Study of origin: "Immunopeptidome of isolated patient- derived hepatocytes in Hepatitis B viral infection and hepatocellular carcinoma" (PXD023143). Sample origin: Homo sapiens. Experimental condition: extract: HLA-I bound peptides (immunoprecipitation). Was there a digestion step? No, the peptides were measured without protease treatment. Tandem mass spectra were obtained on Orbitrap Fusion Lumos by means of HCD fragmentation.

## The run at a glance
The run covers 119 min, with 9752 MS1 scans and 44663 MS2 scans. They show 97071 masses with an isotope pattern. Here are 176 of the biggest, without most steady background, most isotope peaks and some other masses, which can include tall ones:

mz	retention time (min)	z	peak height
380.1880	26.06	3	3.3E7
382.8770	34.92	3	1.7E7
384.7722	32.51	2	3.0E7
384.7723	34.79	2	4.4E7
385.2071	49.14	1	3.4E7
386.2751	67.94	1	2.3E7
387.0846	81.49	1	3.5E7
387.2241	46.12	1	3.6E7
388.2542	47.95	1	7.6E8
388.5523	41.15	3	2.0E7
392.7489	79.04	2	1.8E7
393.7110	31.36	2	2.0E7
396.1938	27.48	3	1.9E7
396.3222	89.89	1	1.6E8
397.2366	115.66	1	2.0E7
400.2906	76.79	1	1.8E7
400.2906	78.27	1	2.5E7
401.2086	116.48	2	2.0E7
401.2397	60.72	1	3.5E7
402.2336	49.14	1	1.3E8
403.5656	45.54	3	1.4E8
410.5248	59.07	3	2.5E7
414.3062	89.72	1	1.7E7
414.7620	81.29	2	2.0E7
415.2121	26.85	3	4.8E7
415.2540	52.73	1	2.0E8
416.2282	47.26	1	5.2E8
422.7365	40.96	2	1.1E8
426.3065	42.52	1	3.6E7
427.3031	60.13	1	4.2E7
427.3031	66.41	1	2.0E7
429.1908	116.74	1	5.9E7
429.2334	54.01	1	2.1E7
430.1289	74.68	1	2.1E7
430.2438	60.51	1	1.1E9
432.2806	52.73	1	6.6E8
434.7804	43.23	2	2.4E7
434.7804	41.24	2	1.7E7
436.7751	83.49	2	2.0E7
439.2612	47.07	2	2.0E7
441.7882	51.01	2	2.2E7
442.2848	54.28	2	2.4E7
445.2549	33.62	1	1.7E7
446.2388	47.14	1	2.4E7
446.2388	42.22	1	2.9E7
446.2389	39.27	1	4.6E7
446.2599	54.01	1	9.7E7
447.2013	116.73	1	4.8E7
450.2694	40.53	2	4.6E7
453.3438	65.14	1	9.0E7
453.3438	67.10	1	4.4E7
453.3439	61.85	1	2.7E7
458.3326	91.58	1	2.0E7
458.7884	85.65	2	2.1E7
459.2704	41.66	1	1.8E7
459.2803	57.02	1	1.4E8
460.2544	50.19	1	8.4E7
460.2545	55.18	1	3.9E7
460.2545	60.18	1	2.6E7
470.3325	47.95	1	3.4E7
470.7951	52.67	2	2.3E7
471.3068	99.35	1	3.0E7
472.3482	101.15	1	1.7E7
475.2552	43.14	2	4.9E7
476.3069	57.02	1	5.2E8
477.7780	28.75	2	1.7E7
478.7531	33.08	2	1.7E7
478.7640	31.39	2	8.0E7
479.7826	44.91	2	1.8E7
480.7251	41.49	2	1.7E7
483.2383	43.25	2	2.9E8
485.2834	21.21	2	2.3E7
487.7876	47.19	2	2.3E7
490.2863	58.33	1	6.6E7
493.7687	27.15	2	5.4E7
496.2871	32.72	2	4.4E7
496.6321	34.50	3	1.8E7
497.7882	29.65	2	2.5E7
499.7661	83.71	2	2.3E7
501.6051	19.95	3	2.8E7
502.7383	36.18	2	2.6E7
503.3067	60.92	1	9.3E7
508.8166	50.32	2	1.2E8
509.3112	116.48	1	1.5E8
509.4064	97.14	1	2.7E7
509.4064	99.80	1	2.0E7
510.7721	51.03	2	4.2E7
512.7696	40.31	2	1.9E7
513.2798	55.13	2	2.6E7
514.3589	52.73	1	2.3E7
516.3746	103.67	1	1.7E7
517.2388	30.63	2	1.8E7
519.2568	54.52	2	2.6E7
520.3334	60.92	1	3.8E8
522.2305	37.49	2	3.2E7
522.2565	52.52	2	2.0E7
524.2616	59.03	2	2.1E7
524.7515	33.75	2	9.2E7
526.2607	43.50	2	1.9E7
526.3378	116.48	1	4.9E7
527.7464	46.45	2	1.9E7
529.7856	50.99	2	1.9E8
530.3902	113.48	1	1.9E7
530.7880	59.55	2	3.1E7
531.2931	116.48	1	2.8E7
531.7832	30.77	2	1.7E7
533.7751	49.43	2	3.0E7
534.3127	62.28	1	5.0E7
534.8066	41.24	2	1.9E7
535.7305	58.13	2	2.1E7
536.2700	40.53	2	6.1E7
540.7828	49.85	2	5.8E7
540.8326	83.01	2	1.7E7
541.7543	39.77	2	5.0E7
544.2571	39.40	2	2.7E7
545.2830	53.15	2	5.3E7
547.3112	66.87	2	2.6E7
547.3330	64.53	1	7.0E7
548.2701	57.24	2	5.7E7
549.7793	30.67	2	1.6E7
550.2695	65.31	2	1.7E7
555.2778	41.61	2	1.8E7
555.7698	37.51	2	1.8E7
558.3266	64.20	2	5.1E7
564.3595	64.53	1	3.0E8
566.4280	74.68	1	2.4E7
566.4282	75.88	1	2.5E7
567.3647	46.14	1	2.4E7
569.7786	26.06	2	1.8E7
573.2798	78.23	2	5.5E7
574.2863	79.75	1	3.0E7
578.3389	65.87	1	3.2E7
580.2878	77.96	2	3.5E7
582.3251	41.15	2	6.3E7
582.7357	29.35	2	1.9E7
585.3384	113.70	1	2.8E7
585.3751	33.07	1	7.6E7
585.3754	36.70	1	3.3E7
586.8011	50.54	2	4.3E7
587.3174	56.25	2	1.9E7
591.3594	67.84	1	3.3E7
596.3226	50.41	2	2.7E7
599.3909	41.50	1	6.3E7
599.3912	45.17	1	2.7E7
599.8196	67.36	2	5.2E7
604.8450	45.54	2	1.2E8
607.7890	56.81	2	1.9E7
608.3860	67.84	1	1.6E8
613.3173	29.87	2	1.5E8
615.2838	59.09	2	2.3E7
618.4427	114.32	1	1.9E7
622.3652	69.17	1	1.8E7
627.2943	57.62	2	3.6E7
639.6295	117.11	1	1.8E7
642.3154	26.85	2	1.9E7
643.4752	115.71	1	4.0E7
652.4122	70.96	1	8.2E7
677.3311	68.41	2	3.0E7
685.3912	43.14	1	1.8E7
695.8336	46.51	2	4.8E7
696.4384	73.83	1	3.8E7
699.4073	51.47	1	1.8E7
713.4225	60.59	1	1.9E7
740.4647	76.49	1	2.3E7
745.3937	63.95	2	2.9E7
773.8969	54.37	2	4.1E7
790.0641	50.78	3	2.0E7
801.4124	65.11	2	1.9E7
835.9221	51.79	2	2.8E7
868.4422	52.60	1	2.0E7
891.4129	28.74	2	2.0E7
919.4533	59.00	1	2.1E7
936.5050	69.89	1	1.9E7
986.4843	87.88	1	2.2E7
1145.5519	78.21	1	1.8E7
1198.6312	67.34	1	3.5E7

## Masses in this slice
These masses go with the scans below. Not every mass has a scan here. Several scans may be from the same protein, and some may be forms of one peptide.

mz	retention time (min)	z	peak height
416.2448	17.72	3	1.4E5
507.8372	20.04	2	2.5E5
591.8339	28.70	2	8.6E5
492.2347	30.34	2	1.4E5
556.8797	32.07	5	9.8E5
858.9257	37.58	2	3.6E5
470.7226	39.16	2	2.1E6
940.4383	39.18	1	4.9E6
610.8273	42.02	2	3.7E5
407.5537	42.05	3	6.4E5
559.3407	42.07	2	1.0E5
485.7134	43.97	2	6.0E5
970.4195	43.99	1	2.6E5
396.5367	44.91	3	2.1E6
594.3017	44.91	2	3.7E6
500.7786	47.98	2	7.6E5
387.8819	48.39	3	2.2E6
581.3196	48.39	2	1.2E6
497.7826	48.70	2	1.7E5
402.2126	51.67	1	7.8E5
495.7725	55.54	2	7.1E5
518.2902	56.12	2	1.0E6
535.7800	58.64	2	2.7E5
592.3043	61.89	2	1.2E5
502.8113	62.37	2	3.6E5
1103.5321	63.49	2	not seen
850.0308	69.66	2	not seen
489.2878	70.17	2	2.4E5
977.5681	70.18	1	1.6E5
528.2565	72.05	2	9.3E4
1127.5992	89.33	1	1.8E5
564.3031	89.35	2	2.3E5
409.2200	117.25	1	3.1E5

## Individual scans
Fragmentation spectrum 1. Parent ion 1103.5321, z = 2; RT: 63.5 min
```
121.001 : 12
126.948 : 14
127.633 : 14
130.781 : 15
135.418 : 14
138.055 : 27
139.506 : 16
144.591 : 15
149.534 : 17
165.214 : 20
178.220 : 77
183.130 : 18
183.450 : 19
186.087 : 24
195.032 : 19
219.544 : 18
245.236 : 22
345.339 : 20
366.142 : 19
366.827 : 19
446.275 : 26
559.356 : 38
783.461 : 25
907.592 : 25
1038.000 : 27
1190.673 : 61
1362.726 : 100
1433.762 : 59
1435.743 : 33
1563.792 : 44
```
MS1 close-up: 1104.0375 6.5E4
Rank 1: unidentified

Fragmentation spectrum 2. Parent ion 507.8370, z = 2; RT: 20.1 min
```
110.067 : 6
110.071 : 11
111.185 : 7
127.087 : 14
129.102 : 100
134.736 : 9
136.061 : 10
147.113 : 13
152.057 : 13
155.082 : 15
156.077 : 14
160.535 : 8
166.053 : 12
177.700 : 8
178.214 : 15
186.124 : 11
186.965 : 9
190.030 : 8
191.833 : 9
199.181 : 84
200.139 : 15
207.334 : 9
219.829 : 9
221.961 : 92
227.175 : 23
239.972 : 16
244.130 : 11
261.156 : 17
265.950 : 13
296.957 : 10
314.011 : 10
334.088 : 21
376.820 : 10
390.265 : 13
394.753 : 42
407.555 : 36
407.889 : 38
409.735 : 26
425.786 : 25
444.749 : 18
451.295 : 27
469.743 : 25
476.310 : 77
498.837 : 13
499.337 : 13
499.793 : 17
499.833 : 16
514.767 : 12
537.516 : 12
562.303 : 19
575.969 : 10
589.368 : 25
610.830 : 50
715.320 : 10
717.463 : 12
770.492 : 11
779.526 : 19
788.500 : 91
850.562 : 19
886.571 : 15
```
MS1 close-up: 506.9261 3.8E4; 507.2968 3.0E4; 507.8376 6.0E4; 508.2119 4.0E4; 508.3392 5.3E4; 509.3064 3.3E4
Rank 1: IIAKSLKNK (confidence 98%)
Marked peaks: 129.102 [y1-H2O] | 147.113 [y1] | 199.181 [a2] | 227.175 [b2] | 244.130 [y2-NH3] | 261.156 [y2] | 394.753 [y7^2] | 451.295 [y8^2] | 498.837 [p-H2O^2] | 499.337 [p-H2O^2 iso1] | 589.368 [y5] | 717.463 [y6] | 770.492 [y7-H2O] | 788.500 [y7]

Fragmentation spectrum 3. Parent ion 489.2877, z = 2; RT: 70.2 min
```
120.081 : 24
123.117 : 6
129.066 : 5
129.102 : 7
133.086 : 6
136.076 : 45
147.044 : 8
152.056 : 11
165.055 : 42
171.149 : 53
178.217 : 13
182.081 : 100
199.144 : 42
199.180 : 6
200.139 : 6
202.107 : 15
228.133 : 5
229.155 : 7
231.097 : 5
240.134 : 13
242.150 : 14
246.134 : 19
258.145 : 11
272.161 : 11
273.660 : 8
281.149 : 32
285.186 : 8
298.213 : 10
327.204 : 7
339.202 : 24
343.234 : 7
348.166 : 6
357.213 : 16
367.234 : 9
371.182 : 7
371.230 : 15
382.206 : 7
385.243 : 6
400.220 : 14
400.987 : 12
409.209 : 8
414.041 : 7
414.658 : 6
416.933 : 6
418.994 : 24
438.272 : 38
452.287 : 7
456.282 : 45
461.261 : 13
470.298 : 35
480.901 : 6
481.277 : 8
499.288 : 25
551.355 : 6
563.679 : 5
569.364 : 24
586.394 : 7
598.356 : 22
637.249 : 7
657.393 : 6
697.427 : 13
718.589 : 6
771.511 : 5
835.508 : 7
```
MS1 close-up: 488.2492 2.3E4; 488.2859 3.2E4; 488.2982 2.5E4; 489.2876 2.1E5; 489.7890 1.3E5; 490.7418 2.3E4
Rank 1: VVVSAIQVY (confidence 99%)
Marked peaks: 136.076 [immonium Y] | 171.149 [a2] | 182.081 [y1] | 199.144 [b2] | 200.139 [int. QV-CO] | 228.133 [int. QV] | 240.134 [int. VSA-H2O] | 242.150 [int. IQ] | 258.145 [int. VSA] | 272.161 [int. SAI] | 281.149 [y2] | 298.213 [b3] | 357.213 [int. VVSA] | 367.234 [b4-H2O] | 371.230 [int. VSAI] | 385.243 [b4] | 400.220 [int. SAIQ] | 409.209 [y3] | 438.272 [b5-H2O] | 456.282 [b5] | 551.355 [b6-H2O] | 569.364 [b6] | 697.427 [b7]

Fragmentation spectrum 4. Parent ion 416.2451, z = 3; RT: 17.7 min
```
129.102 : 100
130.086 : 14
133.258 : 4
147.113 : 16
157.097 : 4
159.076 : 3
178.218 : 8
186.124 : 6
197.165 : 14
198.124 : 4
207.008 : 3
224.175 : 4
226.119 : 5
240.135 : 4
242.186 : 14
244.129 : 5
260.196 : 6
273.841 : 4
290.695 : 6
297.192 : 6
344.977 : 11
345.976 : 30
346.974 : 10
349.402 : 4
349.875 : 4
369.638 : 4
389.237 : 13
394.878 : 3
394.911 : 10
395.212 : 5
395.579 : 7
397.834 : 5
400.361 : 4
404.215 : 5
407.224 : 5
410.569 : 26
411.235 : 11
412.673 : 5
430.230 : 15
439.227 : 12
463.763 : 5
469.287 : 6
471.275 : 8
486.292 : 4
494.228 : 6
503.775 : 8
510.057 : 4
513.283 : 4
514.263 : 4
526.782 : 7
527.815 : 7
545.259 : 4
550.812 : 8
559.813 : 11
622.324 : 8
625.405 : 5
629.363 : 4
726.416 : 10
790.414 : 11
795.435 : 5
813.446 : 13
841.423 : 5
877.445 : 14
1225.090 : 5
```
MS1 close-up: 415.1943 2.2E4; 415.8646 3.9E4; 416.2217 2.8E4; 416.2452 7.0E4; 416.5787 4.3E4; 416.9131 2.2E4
Rank 1: KIKSPAKM(+15.99)AEK (confidence 99%)
Marked peaks: 129.102 [y1-H2O] | 130.086 [y1-NH3] | 147.113 [y1] | 224.175 [b2-H2O] | 242.186 [b2] | 297.192 [int. PAK] | 394.911 [p-CH4SO^3] | 407.224 [y8-CH4SO^2] | 410.569 [p-NH3^3] | 430.230 [y4-CH4SO] | 439.227 [y8^2] | 486.292 [b9^2] | 494.228 [y4] | 527.815 [y10-CH4SO^2] | 550.812 [b10^2] | 559.813 [y10^2] | 622.324 [y5] | 625.405 [b6] | 629.363 [y6-CH4SO] | 726.416 [y7-CH4SO] | 790.414 [y7] | 813.446 [y8-CH4SO] | 877.445 [y8]

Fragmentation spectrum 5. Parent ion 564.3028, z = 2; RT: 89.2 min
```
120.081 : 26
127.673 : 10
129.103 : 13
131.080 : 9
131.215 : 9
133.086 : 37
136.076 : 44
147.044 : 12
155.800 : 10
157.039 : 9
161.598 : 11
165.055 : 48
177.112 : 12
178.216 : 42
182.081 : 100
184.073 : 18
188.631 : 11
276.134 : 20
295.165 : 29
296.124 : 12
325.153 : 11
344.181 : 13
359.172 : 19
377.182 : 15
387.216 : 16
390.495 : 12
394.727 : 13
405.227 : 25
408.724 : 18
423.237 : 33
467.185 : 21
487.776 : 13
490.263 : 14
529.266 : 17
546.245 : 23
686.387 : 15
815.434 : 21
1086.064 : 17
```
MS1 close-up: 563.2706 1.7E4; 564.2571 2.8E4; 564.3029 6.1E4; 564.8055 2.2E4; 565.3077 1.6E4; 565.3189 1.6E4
Rank 1: FQTILTEIY (confidence 99%)
Marked peaks: 120.081 [immonium F] | 136.076 [immonium Y] | 182.081 [y1] | 276.134 [b2] | 295.165 [y2] | 344.181 [int. LTE] | 359.172 [b3-H2O] | 377.182 [b3] | 490.263 [b4] | 686.387 [b6-H2O] | 815.434 [b7-H2O]

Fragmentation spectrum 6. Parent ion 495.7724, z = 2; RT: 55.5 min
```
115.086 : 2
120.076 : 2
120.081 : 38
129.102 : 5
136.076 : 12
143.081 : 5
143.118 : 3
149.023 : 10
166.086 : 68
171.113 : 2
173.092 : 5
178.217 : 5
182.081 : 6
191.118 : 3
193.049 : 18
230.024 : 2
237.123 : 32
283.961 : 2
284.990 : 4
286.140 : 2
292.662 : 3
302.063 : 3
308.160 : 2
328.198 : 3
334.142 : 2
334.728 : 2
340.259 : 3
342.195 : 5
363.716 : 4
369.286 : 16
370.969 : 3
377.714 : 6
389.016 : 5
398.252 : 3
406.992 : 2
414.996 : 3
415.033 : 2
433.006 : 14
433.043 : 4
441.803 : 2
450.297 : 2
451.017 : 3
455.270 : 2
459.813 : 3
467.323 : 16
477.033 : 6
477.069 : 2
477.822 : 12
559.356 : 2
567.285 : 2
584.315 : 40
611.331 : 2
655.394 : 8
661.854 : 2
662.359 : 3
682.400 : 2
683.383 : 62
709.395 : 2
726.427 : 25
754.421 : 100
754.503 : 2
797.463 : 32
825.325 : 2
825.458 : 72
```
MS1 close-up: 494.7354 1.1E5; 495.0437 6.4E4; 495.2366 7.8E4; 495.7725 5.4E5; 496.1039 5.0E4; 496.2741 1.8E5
Rank 1: RQLGEVAAF (confidence 99%)
Marked peaks: 115.086 [int. AA-CO] | 120.081 [immonium F] | 143.081 [int. AA] | 143.118 [int. LG-CO] | 166.086 [y1] | 171.113 [int. LG] | 237.123 [y2] | 286.140 [int. GEV] | 292.662 [b5^2] | 308.160 [y3] | 342.195 [b6^2] | 377.714 [b7^2] | 398.252 [b3] | 455.270 [b4] | 567.285 [b5-NH3] | 584.315 [b5] | 683.383 [b6] | 726.427 [a7] | 754.421 [b7] | 797.463 [a8] | 825.458 [b8]

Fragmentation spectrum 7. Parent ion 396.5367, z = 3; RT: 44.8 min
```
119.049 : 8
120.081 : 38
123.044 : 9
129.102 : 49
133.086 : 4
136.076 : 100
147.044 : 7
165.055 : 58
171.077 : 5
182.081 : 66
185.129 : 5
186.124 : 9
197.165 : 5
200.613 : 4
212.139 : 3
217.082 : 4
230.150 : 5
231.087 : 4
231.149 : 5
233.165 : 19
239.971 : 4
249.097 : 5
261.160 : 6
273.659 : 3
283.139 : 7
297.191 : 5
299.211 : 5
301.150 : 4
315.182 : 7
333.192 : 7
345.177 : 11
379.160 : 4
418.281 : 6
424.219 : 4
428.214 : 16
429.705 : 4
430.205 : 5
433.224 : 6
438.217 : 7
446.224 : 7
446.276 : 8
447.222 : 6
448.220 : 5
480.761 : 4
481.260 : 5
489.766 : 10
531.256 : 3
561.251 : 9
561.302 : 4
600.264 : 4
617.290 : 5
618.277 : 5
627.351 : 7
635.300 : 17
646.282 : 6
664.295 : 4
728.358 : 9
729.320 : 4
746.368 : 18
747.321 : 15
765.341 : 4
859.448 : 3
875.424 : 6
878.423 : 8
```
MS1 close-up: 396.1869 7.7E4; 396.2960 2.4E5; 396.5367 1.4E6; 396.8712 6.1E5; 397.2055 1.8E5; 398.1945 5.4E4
Rank 1: KTDTDGKFLY (confidence 99%)
Marked peaks: 120.081 [immonium F] | 136.076 [immonium Y] | 182.081 [y1] | 186.124 [int. GK] | 212.139 [b2-H2O] | 217.082 [int. TD] | 230.150 [b2] | 233.165 [int. FL-CO] | 261.160 [int. FL] | 301.150 [int. DGK] | 333.192 [int. GKF] | 345.177 [b3] | 428.214 [b4-H2O] | 438.217 [b8-H2O^2] | 446.224 [b4] | 446.276 [int. GKFL] | 447.222 [b8^2] | 448.220 [int. DGKF] | 561.251 [b5] | 600.264 [b6-H2O] | 618.277 [b6] | 627.351 [y5] | 728.358 [b7-H2O] | 746.368 [b7] | 875.424 [b8-H2O]

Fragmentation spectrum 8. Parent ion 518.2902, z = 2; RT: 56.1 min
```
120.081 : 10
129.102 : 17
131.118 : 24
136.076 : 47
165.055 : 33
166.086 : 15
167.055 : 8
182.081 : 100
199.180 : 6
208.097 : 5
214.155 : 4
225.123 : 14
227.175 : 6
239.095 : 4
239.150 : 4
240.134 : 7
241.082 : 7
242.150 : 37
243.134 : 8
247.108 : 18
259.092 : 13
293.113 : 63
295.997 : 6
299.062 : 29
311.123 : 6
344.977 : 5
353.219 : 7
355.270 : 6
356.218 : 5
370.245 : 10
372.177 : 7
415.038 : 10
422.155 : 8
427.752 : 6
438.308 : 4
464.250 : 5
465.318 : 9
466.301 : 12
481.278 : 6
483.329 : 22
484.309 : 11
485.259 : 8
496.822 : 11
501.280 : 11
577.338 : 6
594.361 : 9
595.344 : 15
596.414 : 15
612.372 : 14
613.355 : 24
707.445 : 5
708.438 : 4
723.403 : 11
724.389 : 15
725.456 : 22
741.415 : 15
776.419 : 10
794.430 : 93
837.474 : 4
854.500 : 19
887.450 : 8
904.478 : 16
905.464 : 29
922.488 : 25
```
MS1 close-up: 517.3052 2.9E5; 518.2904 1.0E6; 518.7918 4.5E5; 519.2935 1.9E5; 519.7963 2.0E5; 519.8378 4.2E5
Rank 1: LQKLLEEY (confidence 99%)
Marked peaks: 136.076 [immonium Y] | 182.081 [y1] | 199.180 [int. LL-CO] | 214.155 [a2] | 225.123 [b2-NH3] | 227.175 [int. LL] | 241.082 [int. EE-H2O] | 242.150 [b2] | 243.134 [int. LE] | 259.092 [int. EE] | 293.113 [y2-H2O] | 311.123 [y2] | 353.219 [b3-NH3] | 355.270 [int. KLL] | 356.218 [int. LLE] | 370.245 [b3] | 372.177 [int. LEE] | 422.155 [y3-H2O] | 427.752 [b7^2] | 465.318 [b4-H2O] | 466.301 [b4-NH3] | 483.329 [b4] | 485.259 [int. LLEE] | 596.414 [b5] | 707.445 [b6-H2O] | 725.456 [b6] | 776.419 [y6-H2O] | 794.430 [y6] | 837.474 [b7-NH3] | 854.500 [b7] | 904.478 [y7-H2O] | 905.464 [y7-NH3] | 922.488 [y7]

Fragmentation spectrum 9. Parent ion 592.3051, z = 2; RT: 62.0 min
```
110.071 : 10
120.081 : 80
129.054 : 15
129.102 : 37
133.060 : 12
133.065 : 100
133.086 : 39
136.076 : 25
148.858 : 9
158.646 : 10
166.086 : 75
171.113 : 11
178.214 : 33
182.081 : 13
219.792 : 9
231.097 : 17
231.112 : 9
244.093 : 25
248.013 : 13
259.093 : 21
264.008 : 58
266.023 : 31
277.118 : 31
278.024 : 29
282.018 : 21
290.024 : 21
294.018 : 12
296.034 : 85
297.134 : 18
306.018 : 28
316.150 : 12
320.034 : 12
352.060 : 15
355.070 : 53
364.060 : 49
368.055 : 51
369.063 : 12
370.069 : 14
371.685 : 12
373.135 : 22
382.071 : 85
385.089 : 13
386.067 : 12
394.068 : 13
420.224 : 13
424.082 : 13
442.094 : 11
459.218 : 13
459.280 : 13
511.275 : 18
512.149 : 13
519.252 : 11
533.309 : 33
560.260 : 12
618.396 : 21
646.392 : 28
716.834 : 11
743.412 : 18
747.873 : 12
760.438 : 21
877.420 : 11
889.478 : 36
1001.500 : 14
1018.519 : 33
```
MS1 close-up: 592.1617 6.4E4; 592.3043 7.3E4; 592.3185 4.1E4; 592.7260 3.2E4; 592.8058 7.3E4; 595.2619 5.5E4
Rank 1: KYQIINEEF (confidence 99%)
Marked peaks: 120.081 [immonium F] | 136.076 [immonium Y] | 166.086 [y1] | 277.118 [y2-H2O] | 373.135 [int. NEE] | 420.224 [b3] | 533.309 [b4] | 618.396 [a5] | 646.392 [b5] | 743.412 [b6-NH3] | 760.438 [b6] | 889.478 [b7] | 1001.500 [b8-NH3] | 1018.519 [b8]

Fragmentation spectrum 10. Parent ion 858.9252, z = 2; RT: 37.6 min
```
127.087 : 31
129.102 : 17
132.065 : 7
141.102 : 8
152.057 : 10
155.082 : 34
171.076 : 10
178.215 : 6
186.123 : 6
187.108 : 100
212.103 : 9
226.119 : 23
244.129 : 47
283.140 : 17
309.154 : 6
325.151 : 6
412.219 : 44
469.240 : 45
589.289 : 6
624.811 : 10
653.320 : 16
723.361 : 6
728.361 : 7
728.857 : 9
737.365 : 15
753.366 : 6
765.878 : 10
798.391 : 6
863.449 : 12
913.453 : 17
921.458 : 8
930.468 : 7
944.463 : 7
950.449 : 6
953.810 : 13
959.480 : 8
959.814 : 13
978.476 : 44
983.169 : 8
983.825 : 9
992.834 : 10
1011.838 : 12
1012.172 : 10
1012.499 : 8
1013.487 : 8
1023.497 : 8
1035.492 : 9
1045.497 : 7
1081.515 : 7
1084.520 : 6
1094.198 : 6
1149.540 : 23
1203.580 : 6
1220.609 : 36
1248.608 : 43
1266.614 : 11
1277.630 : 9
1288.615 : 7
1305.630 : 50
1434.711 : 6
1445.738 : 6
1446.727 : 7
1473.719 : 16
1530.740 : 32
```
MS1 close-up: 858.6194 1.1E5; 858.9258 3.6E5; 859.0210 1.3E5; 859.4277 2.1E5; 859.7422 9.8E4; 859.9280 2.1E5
Rank 1: no peptide assigned

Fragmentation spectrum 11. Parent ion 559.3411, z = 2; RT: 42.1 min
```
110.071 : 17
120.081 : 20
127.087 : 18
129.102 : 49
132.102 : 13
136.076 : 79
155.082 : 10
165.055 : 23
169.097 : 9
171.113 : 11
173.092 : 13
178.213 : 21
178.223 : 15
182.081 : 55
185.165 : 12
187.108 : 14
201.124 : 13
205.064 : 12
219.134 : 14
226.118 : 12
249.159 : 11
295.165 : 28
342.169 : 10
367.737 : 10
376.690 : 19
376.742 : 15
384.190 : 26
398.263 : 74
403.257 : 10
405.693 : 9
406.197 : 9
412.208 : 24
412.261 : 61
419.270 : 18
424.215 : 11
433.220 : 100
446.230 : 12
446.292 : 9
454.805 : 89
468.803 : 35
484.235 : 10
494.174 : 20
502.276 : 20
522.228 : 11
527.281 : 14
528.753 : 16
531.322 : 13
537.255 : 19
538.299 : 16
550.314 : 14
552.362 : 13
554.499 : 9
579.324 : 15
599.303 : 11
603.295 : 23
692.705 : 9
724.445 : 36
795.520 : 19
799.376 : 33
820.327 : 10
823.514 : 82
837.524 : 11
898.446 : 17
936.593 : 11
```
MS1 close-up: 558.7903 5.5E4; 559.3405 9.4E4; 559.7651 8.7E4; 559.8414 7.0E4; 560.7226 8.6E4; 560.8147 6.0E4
Rank 1: APRKVTAVIY (confidence 99%)
Marked peaks: 136.076 [immonium Y] | 169.097 [b2] | 182.081 [y1] | 295.165 [y2] | 403.257 [b8-H2O^2] | 412.261 [b8^2] | 468.803 [b9^2] | 552.362 [b5] | 724.445 [b7] | 795.520 [a8] | 823.514 [b8] | 936.593 [b9]

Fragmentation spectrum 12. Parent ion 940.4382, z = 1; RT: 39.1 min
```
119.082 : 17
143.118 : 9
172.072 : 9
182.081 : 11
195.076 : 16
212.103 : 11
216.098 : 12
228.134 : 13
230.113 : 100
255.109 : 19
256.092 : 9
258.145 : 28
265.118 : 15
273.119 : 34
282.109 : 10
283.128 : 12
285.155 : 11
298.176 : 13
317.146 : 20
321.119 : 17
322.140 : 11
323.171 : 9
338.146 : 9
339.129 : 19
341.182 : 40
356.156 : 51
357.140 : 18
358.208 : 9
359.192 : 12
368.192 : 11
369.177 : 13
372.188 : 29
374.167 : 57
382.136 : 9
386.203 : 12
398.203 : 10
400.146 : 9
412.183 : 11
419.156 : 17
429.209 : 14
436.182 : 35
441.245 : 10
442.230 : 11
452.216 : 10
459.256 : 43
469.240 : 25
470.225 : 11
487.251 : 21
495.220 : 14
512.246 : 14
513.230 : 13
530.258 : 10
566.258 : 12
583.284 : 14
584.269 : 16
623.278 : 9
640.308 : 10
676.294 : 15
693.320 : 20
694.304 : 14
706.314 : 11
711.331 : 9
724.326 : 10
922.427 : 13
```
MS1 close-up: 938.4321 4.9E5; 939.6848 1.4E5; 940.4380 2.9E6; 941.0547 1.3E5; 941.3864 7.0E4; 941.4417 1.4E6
Rank 1: TQSGINGTY (confidence 99%)
Marked peaks: 172.072 [int. NG] | 182.081 [y1] | 216.098 [int. QS] | 228.134 [int. IN] | 230.113 [b2] | 255.109 [int. QSG-H2O] | 258.145 [int. SGI] | 265.118 [y2-H2O] | 273.119 [int. QSG] | 283.128 [y2] | 285.155 [int. GIN] | 317.146 [b3] | 322.140 [y3-H2O] | 356.156 [b4-H2O] | 357.140 [b4-NH3] | 372.188 [int. SGIN] | 374.167 [b4] | 386.203 [int. QSGI] | 436.182 [y4-H2O] | 459.256 [a5] | 469.240 [b5-H2O] | 470.225 [b5-NH3] | 487.251 [b5] | 583.284 [b6-H2O] | 584.269 [b6-NH3] | 640.308 [b7-H2O] | 693.320 [y7-H2O] | 694.304 [y7-NH3] | 711.331 [y7] | 922.427 [p-H2O]

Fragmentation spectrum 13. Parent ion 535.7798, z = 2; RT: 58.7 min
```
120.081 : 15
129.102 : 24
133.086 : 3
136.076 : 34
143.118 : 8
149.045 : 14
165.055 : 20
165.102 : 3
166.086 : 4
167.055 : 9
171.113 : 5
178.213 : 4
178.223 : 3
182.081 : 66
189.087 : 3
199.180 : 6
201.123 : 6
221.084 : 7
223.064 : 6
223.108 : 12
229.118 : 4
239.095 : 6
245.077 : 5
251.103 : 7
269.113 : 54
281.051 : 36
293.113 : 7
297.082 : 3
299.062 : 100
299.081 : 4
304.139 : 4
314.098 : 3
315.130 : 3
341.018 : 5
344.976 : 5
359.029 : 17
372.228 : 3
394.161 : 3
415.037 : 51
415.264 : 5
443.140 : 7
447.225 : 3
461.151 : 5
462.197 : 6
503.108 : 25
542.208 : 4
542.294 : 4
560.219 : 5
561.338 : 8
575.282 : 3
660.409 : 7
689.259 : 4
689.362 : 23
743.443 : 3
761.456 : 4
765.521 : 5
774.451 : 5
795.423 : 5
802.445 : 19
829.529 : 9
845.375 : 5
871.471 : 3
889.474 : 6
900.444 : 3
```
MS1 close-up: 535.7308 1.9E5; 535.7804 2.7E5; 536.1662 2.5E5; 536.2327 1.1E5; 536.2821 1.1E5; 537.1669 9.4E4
Rank 1: KVQDAFISY (confidence 99%)
Marked peaks: 120.081 [immonium F] | 136.076 [immonium Y] | 182.081 [y1] | 251.103 [y2-H2O] | 269.113 [y2] | 315.130 [int. QDA] | 447.225 [int. DAFI] | 462.197 [int. QDAF] | 542.294 [b5] | 689.362 [b6] | 774.451 [a7] | 802.445 [b7] | 871.471 [b8-H2O] | 889.474 [b8]

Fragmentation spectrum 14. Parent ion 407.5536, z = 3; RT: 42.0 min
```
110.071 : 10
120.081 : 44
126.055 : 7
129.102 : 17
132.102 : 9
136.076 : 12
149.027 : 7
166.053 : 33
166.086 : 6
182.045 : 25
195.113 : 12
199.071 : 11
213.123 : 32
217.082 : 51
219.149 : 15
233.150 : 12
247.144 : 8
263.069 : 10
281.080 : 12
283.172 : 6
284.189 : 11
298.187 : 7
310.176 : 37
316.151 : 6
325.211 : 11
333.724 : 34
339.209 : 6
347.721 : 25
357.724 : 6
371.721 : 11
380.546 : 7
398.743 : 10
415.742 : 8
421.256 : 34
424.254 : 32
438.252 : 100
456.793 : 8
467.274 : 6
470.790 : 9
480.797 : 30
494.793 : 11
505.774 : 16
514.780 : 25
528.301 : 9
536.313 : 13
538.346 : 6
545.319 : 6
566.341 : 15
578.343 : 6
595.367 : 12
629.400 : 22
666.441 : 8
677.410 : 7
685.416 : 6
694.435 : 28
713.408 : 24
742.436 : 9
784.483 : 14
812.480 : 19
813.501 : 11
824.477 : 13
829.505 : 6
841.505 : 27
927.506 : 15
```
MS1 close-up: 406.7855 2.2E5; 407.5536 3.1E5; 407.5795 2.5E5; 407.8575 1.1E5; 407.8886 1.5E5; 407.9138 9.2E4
Rank 1: KPRNVVFVDM(+15.99) (confidence 99%)
Marked peaks: 120.081 [immonium F] | 166.053 [y1] | 217.082 [y2-CH4SO] | 263.069 [y2-H2O] | 281.080 [y2] | 298.187 [b5^2] | 316.151 [y3-CH4SO] | 339.209 [b6-NH3^2] | 347.721 [b6^2] | 421.256 [b7^2] | 467.274 [int. PRNV] | 470.790 [b8^2] | 528.301 [b9^2] | 566.341 [int. PRNVV] | 578.343 [b5-NH3] | 595.367 [b5] | 666.441 [a6] | 677.410 [b6-NH3] | 694.435 [b6] | 713.408 [int. PRNVVF] | 824.477 [b7-NH3] | 841.505 [b7]

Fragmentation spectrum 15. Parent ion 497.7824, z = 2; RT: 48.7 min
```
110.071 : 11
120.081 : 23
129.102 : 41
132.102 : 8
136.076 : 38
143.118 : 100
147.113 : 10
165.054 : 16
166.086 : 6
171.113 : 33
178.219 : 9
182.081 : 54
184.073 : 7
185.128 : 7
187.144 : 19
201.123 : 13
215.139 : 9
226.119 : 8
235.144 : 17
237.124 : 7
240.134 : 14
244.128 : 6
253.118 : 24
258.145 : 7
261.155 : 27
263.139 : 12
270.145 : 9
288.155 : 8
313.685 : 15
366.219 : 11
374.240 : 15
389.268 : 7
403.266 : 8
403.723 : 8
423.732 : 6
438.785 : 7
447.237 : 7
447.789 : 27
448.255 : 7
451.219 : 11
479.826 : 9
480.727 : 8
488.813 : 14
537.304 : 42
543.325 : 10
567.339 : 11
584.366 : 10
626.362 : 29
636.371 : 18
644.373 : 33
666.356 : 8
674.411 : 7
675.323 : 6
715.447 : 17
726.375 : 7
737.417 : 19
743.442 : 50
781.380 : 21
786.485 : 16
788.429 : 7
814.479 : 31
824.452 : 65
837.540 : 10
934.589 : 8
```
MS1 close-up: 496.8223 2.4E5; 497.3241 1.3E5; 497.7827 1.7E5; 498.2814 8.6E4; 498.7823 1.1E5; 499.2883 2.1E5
Rank 1: GLSTVYLNK (confidence 99%)
Marked peaks: 129.102 [y1-H2O] | 136.076 [immonium Y] | 143.118 [a2] | 147.113 [y1] | 171.113 [b2] | 240.134 [b3-H2O] | 244.128 [y2-NH3] | 258.145 [b3] | 261.155 [y2] | 270.145 [int. STV-H2O] | 288.155 [int. STV] | 374.240 [y3] | 403.723 [y7-H2O^2] | 451.219 [int. STVY] | 537.304 [y4] | 636.371 [y5] | 737.417 [y6] | 824.452 [y7]

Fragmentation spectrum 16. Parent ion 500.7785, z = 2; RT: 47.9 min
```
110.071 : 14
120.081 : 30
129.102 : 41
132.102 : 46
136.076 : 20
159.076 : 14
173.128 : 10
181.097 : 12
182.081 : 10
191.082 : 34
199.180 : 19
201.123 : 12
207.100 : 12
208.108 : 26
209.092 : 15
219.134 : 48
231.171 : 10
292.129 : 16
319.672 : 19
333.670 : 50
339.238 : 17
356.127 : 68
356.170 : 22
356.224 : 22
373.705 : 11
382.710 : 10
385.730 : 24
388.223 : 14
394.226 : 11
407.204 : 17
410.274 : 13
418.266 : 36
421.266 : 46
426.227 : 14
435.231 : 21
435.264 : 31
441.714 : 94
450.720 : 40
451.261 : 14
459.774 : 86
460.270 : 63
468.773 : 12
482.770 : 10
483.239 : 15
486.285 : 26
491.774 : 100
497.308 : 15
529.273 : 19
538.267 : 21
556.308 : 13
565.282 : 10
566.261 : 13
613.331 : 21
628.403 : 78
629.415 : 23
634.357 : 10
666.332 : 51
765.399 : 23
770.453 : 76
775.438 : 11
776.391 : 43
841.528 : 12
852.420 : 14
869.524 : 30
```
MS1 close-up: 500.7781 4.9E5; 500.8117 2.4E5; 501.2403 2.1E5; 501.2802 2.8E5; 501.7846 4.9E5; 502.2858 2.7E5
Rank 1: QPM(+15.99)PLKASL (confidence 99%)
Marked peaks: 132.102 [y1] | 201.123 [y2-H2O] | 208.108 [b2-H2O] | 209.092 [b2-NH3] | 219.134 [y2] | 339.238 [int. PLK] | 356.127 [b3-NH3] | 356.224 [y7-CH4SO^2] | 382.710 [b7-H2O^2] | 388.223 [y7^2] | 410.274 [int. PLKA] | 418.266 [y4] | 426.227 [b8-H2O^2] | 435.231 [b8^2] | 491.774 [p-H2O^2] | 497.308 [int. PLKAS] | 565.282 [b5-H2O] | 566.261 [b5-NH3] | 628.403 [y6] | 765.399 [b7-NH3] | 775.438 [y7] | 852.420 [b8-NH3]

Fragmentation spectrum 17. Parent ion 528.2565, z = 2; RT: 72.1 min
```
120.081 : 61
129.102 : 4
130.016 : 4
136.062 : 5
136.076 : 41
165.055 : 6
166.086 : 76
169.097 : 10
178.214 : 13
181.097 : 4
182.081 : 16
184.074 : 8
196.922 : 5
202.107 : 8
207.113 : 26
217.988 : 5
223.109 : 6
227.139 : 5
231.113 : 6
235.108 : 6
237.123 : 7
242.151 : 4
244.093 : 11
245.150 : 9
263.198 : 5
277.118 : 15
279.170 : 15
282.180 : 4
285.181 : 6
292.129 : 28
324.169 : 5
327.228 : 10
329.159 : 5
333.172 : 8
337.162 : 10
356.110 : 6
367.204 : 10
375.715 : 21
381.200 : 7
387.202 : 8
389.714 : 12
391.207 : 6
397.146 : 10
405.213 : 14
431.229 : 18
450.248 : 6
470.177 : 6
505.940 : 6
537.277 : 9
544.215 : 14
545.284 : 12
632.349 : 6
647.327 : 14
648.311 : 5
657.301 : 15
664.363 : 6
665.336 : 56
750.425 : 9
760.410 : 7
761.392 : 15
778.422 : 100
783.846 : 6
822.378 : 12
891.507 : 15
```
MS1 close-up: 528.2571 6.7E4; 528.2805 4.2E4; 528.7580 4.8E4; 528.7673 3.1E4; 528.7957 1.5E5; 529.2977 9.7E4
Relative to scan 9, the neutral mass is about 128.10 Da lighter. The peaks in common include that scan's y1. Shifted by that mass: scan 9's b3 to 292.129 (b2 here), b4 to 405.213 (b3 here).
Rank 1: YQIINEEF (confidence 85%)
Marked peaks: 120.081 [immonium F] | 136.076 [immonium Y] | 166.086 [y1] | 277.118 [y2-H2O] | 292.129 [b2] | 387.202 [b3-H2O] | 405.213 [b3]
Likely also present: AQHLSQLLF, 2+, precursor 528.80. Ions: 279.170 [y2] | 337.162 [b3] | 450.248 [b4] | 537.277 [b5] | 665.336 [b6] | 778.422 [b7] | 891.507 [b8]

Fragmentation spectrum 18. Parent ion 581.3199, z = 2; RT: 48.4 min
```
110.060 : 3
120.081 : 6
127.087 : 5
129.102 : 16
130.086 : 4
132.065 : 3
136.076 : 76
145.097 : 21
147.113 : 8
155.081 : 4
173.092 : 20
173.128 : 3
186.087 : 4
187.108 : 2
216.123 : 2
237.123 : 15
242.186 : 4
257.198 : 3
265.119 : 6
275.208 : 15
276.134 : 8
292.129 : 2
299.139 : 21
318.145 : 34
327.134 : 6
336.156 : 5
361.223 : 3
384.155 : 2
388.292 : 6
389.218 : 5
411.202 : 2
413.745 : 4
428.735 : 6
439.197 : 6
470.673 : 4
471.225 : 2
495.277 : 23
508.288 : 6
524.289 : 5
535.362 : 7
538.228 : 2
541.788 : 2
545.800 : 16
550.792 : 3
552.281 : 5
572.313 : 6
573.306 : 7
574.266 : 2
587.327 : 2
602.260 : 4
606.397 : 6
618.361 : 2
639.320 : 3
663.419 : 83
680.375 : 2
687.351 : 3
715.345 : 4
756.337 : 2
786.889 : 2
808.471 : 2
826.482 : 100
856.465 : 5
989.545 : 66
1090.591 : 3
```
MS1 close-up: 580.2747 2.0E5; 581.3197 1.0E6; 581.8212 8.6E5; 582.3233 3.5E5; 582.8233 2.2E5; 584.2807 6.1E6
Rank 1: ATYYGAFIKK (confidence 99%)
Marked peaks: 120.081 [immonium F] | 129.102 [y1-H2O] | 130.086 [y1-NH3] | 136.076 [immonium Y] | 145.097 [a2] | 147.113 [y1] | 155.081 [b2-H2O] | 173.092 [b2] | 237.123 [int. TY-CO] | 242.186 [int. IK] | 257.198 [y2-H2O] | 265.119 [int. TY] | 275.208 [y2] | 276.134 [int. GAF] | 292.129 [int. YGA] | 299.139 [int. YY-CO] | 318.145 [b3-H2O] | 327.134 [int. YY] | 336.156 [b3] | 384.155 [int. YYG] | 388.292 [y3] | 389.218 [int. GAFI] | 413.745 [y7^2] | 439.197 [int. YGAF] | 495.277 [y8^2] | 535.362 [y4] | 538.228 [b5-H2O] | 545.800 [y9^2] | 572.313 [p-H2O^2] | 606.397 [y5] | 663.419 [y6] | 756.337 [b7-H2O] | 826.482 [y7] | 989.545 [y8] | 1090.591 [y9]

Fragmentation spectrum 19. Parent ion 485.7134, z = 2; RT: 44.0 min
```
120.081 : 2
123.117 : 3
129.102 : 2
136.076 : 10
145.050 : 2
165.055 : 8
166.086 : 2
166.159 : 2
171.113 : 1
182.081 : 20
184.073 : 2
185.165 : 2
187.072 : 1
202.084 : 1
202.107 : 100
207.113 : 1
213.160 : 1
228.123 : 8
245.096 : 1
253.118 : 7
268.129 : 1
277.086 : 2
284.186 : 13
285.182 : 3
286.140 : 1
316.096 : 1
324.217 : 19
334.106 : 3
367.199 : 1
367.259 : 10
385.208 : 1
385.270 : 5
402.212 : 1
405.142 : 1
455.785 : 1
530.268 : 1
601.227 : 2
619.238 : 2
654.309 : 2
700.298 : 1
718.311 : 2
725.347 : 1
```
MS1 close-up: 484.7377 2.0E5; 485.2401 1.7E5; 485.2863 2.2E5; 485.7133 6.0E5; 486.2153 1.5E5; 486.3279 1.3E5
Rank 1: GEM(+15.99)PTSVAY (confidence 99%)
Marked peaks: 136.076 [immonium Y] | 182.081 [y1] | 187.072 [b2] | 253.118 [y2] | 316.096 [b3-H2O] | 334.106 [b3] | 601.227 [b6-H2O] | 619.238 [b6] | 654.309 [b7-CH4SO] | 700.298 [b7-H2O] | 718.311 [b7] | 725.347 [b8-CH4SO]

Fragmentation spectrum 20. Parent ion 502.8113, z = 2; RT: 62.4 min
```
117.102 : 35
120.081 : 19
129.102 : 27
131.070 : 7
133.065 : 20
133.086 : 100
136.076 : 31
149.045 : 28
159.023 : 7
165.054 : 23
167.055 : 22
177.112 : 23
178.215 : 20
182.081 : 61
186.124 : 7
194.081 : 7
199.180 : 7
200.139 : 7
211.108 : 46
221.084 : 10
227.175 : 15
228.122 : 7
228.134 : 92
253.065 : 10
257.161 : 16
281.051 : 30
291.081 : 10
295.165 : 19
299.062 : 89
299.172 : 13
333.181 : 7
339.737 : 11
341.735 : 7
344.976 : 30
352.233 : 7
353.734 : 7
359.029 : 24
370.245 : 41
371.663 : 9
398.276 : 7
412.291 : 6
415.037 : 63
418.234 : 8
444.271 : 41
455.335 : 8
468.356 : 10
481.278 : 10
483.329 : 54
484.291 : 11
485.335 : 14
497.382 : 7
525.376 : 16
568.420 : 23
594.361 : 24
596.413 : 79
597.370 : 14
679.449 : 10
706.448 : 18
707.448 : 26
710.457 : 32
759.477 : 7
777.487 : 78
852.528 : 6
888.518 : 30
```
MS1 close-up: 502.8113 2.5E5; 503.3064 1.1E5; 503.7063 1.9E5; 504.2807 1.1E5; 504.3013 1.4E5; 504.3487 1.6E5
Rank 1: VQAGKILLY (confidence 99%)
Marked peaks: 136.076 [immonium Y] | 182.081 [y1] | 200.139 [a2] | 211.108 [b2-NH3] | 228.134 [b2] | 257.161 [int. AGK] | 295.165 [y2] | 299.172 [b3] | 370.245 [int. AGKI] | 412.291 [int. GKIL] | 468.356 [int. KILL] | 484.291 [b5] | 597.370 [b6] | 706.448 [y6] | 710.457 [b7] | 777.487 [y7] | 888.518 [y8-NH3]

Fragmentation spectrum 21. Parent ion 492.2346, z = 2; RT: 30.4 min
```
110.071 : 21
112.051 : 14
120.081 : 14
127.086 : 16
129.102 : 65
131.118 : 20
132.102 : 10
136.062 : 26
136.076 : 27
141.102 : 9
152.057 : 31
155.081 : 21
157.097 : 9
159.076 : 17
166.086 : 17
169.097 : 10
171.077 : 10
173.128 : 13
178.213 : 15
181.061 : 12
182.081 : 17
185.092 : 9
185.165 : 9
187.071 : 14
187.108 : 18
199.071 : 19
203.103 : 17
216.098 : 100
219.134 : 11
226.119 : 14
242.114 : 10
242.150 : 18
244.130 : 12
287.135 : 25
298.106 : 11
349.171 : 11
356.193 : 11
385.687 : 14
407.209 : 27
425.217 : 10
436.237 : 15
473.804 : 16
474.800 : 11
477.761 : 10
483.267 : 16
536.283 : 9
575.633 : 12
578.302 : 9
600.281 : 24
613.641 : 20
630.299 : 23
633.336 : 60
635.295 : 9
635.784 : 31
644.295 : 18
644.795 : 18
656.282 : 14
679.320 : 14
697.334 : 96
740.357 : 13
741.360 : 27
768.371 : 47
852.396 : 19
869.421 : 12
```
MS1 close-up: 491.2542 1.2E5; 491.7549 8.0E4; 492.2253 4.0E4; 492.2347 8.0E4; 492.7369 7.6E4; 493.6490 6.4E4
Rank 1: SQAPPM(+15.99)HSL (confidence 99%)
Marked peaks: 110.071 [immonium H] | 132.102 [y1] | 199.071 [b2-NH3] | 216.098 [b2] | 219.134 [y2] | 287.135 [b3] | 349.171 [y6^2] | 356.193 [y3] | 536.283 [y5-CH4SO] | 600.281 [y5] | 633.336 [y6-CH4SO] | 679.320 [y6-H2O] | 697.334 [y6] | 768.371 [y7]

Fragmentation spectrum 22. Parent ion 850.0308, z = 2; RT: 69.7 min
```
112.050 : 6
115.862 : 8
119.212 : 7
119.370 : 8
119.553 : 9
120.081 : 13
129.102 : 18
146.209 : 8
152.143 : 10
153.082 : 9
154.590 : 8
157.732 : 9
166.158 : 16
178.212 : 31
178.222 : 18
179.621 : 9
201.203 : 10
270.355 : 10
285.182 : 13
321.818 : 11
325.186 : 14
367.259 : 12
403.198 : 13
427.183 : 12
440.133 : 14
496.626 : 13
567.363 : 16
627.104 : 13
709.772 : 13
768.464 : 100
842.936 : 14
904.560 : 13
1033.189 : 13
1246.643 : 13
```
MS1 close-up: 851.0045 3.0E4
Rank 1: unassigned

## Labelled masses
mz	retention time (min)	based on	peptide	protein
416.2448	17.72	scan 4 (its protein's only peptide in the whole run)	KIKSPAKM(+15.99)AEK	RGS5 (rests on one peptide)
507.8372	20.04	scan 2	IIAKSLKNK	ABCA1
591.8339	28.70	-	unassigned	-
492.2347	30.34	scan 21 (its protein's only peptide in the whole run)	SQAPPM(+15.99)HSL	CTTNBP2 (rests on one peptide)
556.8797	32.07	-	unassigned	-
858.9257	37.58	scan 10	unassigned	-
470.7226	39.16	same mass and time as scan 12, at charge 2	TQSGINGTY	GCA
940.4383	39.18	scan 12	TQSGINGTY	GCA
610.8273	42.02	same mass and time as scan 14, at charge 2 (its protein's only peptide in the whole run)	KPRNVVFVDM(+15.99)	HSPA4 (rests on one peptide)
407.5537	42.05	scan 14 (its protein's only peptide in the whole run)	KPRNVVFVDM(+15.99)	HSPA4 (rests on one peptide)
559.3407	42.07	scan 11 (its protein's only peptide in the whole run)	APRKVTAVIY	LRIF1 (rests on one peptide)
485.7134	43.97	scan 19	GEM(+15.99)PTSVAY	MINK1 (or a close relative)
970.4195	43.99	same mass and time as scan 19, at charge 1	GEM(+15.99)PTSVAY	MINK1 (or a close relative)
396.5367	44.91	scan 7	KTDTDGKFLY	AMBP
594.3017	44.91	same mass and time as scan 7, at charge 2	KTDTDGKFLY	AMBP
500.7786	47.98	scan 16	QPM(+15.99)PLKASL	TMED5
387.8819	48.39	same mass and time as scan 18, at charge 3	ATYYGAFIKK	MINK1 (or a close relative)
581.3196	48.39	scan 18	ATYYGAFIKK	MINK1 (or a close relative)
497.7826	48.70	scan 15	GLSTVYLNK	MACF1
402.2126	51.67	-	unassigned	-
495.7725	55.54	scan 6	RQLGEVAAF	UTRN (or a close relative)
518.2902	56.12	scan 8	LQKLLEEY	UTRN
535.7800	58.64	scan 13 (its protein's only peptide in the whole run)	KVQDAFISY	KDM6A (or a close relative) (rests on one peptide)
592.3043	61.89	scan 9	KYQIINEEF	HPS3
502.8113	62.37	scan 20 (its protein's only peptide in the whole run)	VQAGKILLY	HGSNAT (rests on one peptide)
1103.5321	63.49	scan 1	unassigned	-
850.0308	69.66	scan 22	unassigned	-
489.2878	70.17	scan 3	VVVSAIQVY	TMED5
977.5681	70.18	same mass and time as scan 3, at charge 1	VVVSAIQVY	TMED5
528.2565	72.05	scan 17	YQIINEEF	HPS3
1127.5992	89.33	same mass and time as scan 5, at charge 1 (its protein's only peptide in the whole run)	FQTILTEIY	RAB11A (rests on one peptide)
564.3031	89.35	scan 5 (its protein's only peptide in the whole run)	FQTILTEIY	RAB11A (rests on one peptide)
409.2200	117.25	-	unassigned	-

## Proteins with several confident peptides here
- Scans 3 and 16: 2 peptides of Transmembrane emp24 domain-containing protein 5 (TMED5, Q9Y3A6). These scans cover residues 50-58 and 207-215 of its 229 residues.
- Scans 6 and 8: 2 peptides of Utrophin (UTRN, P46939). These scans cover residues 2398-2405 and 3003-3011 of its 3433 residues. 1 of the peptides could also come from a close relative.
- Scans 9 and 17: 2 peptides of BLOC-2 complex member HPS3 (HPS3, Q969F9). These scans cover residues 162-170 of its 1004 residues.
- Scans 18 and 19: 2 peptides of Misshapen-like kinase 1 (MINK1, Q8N4C8). These scans cover residues 83-92 and 1252-1260 of its 1332 residues. Each could also come from a close relative.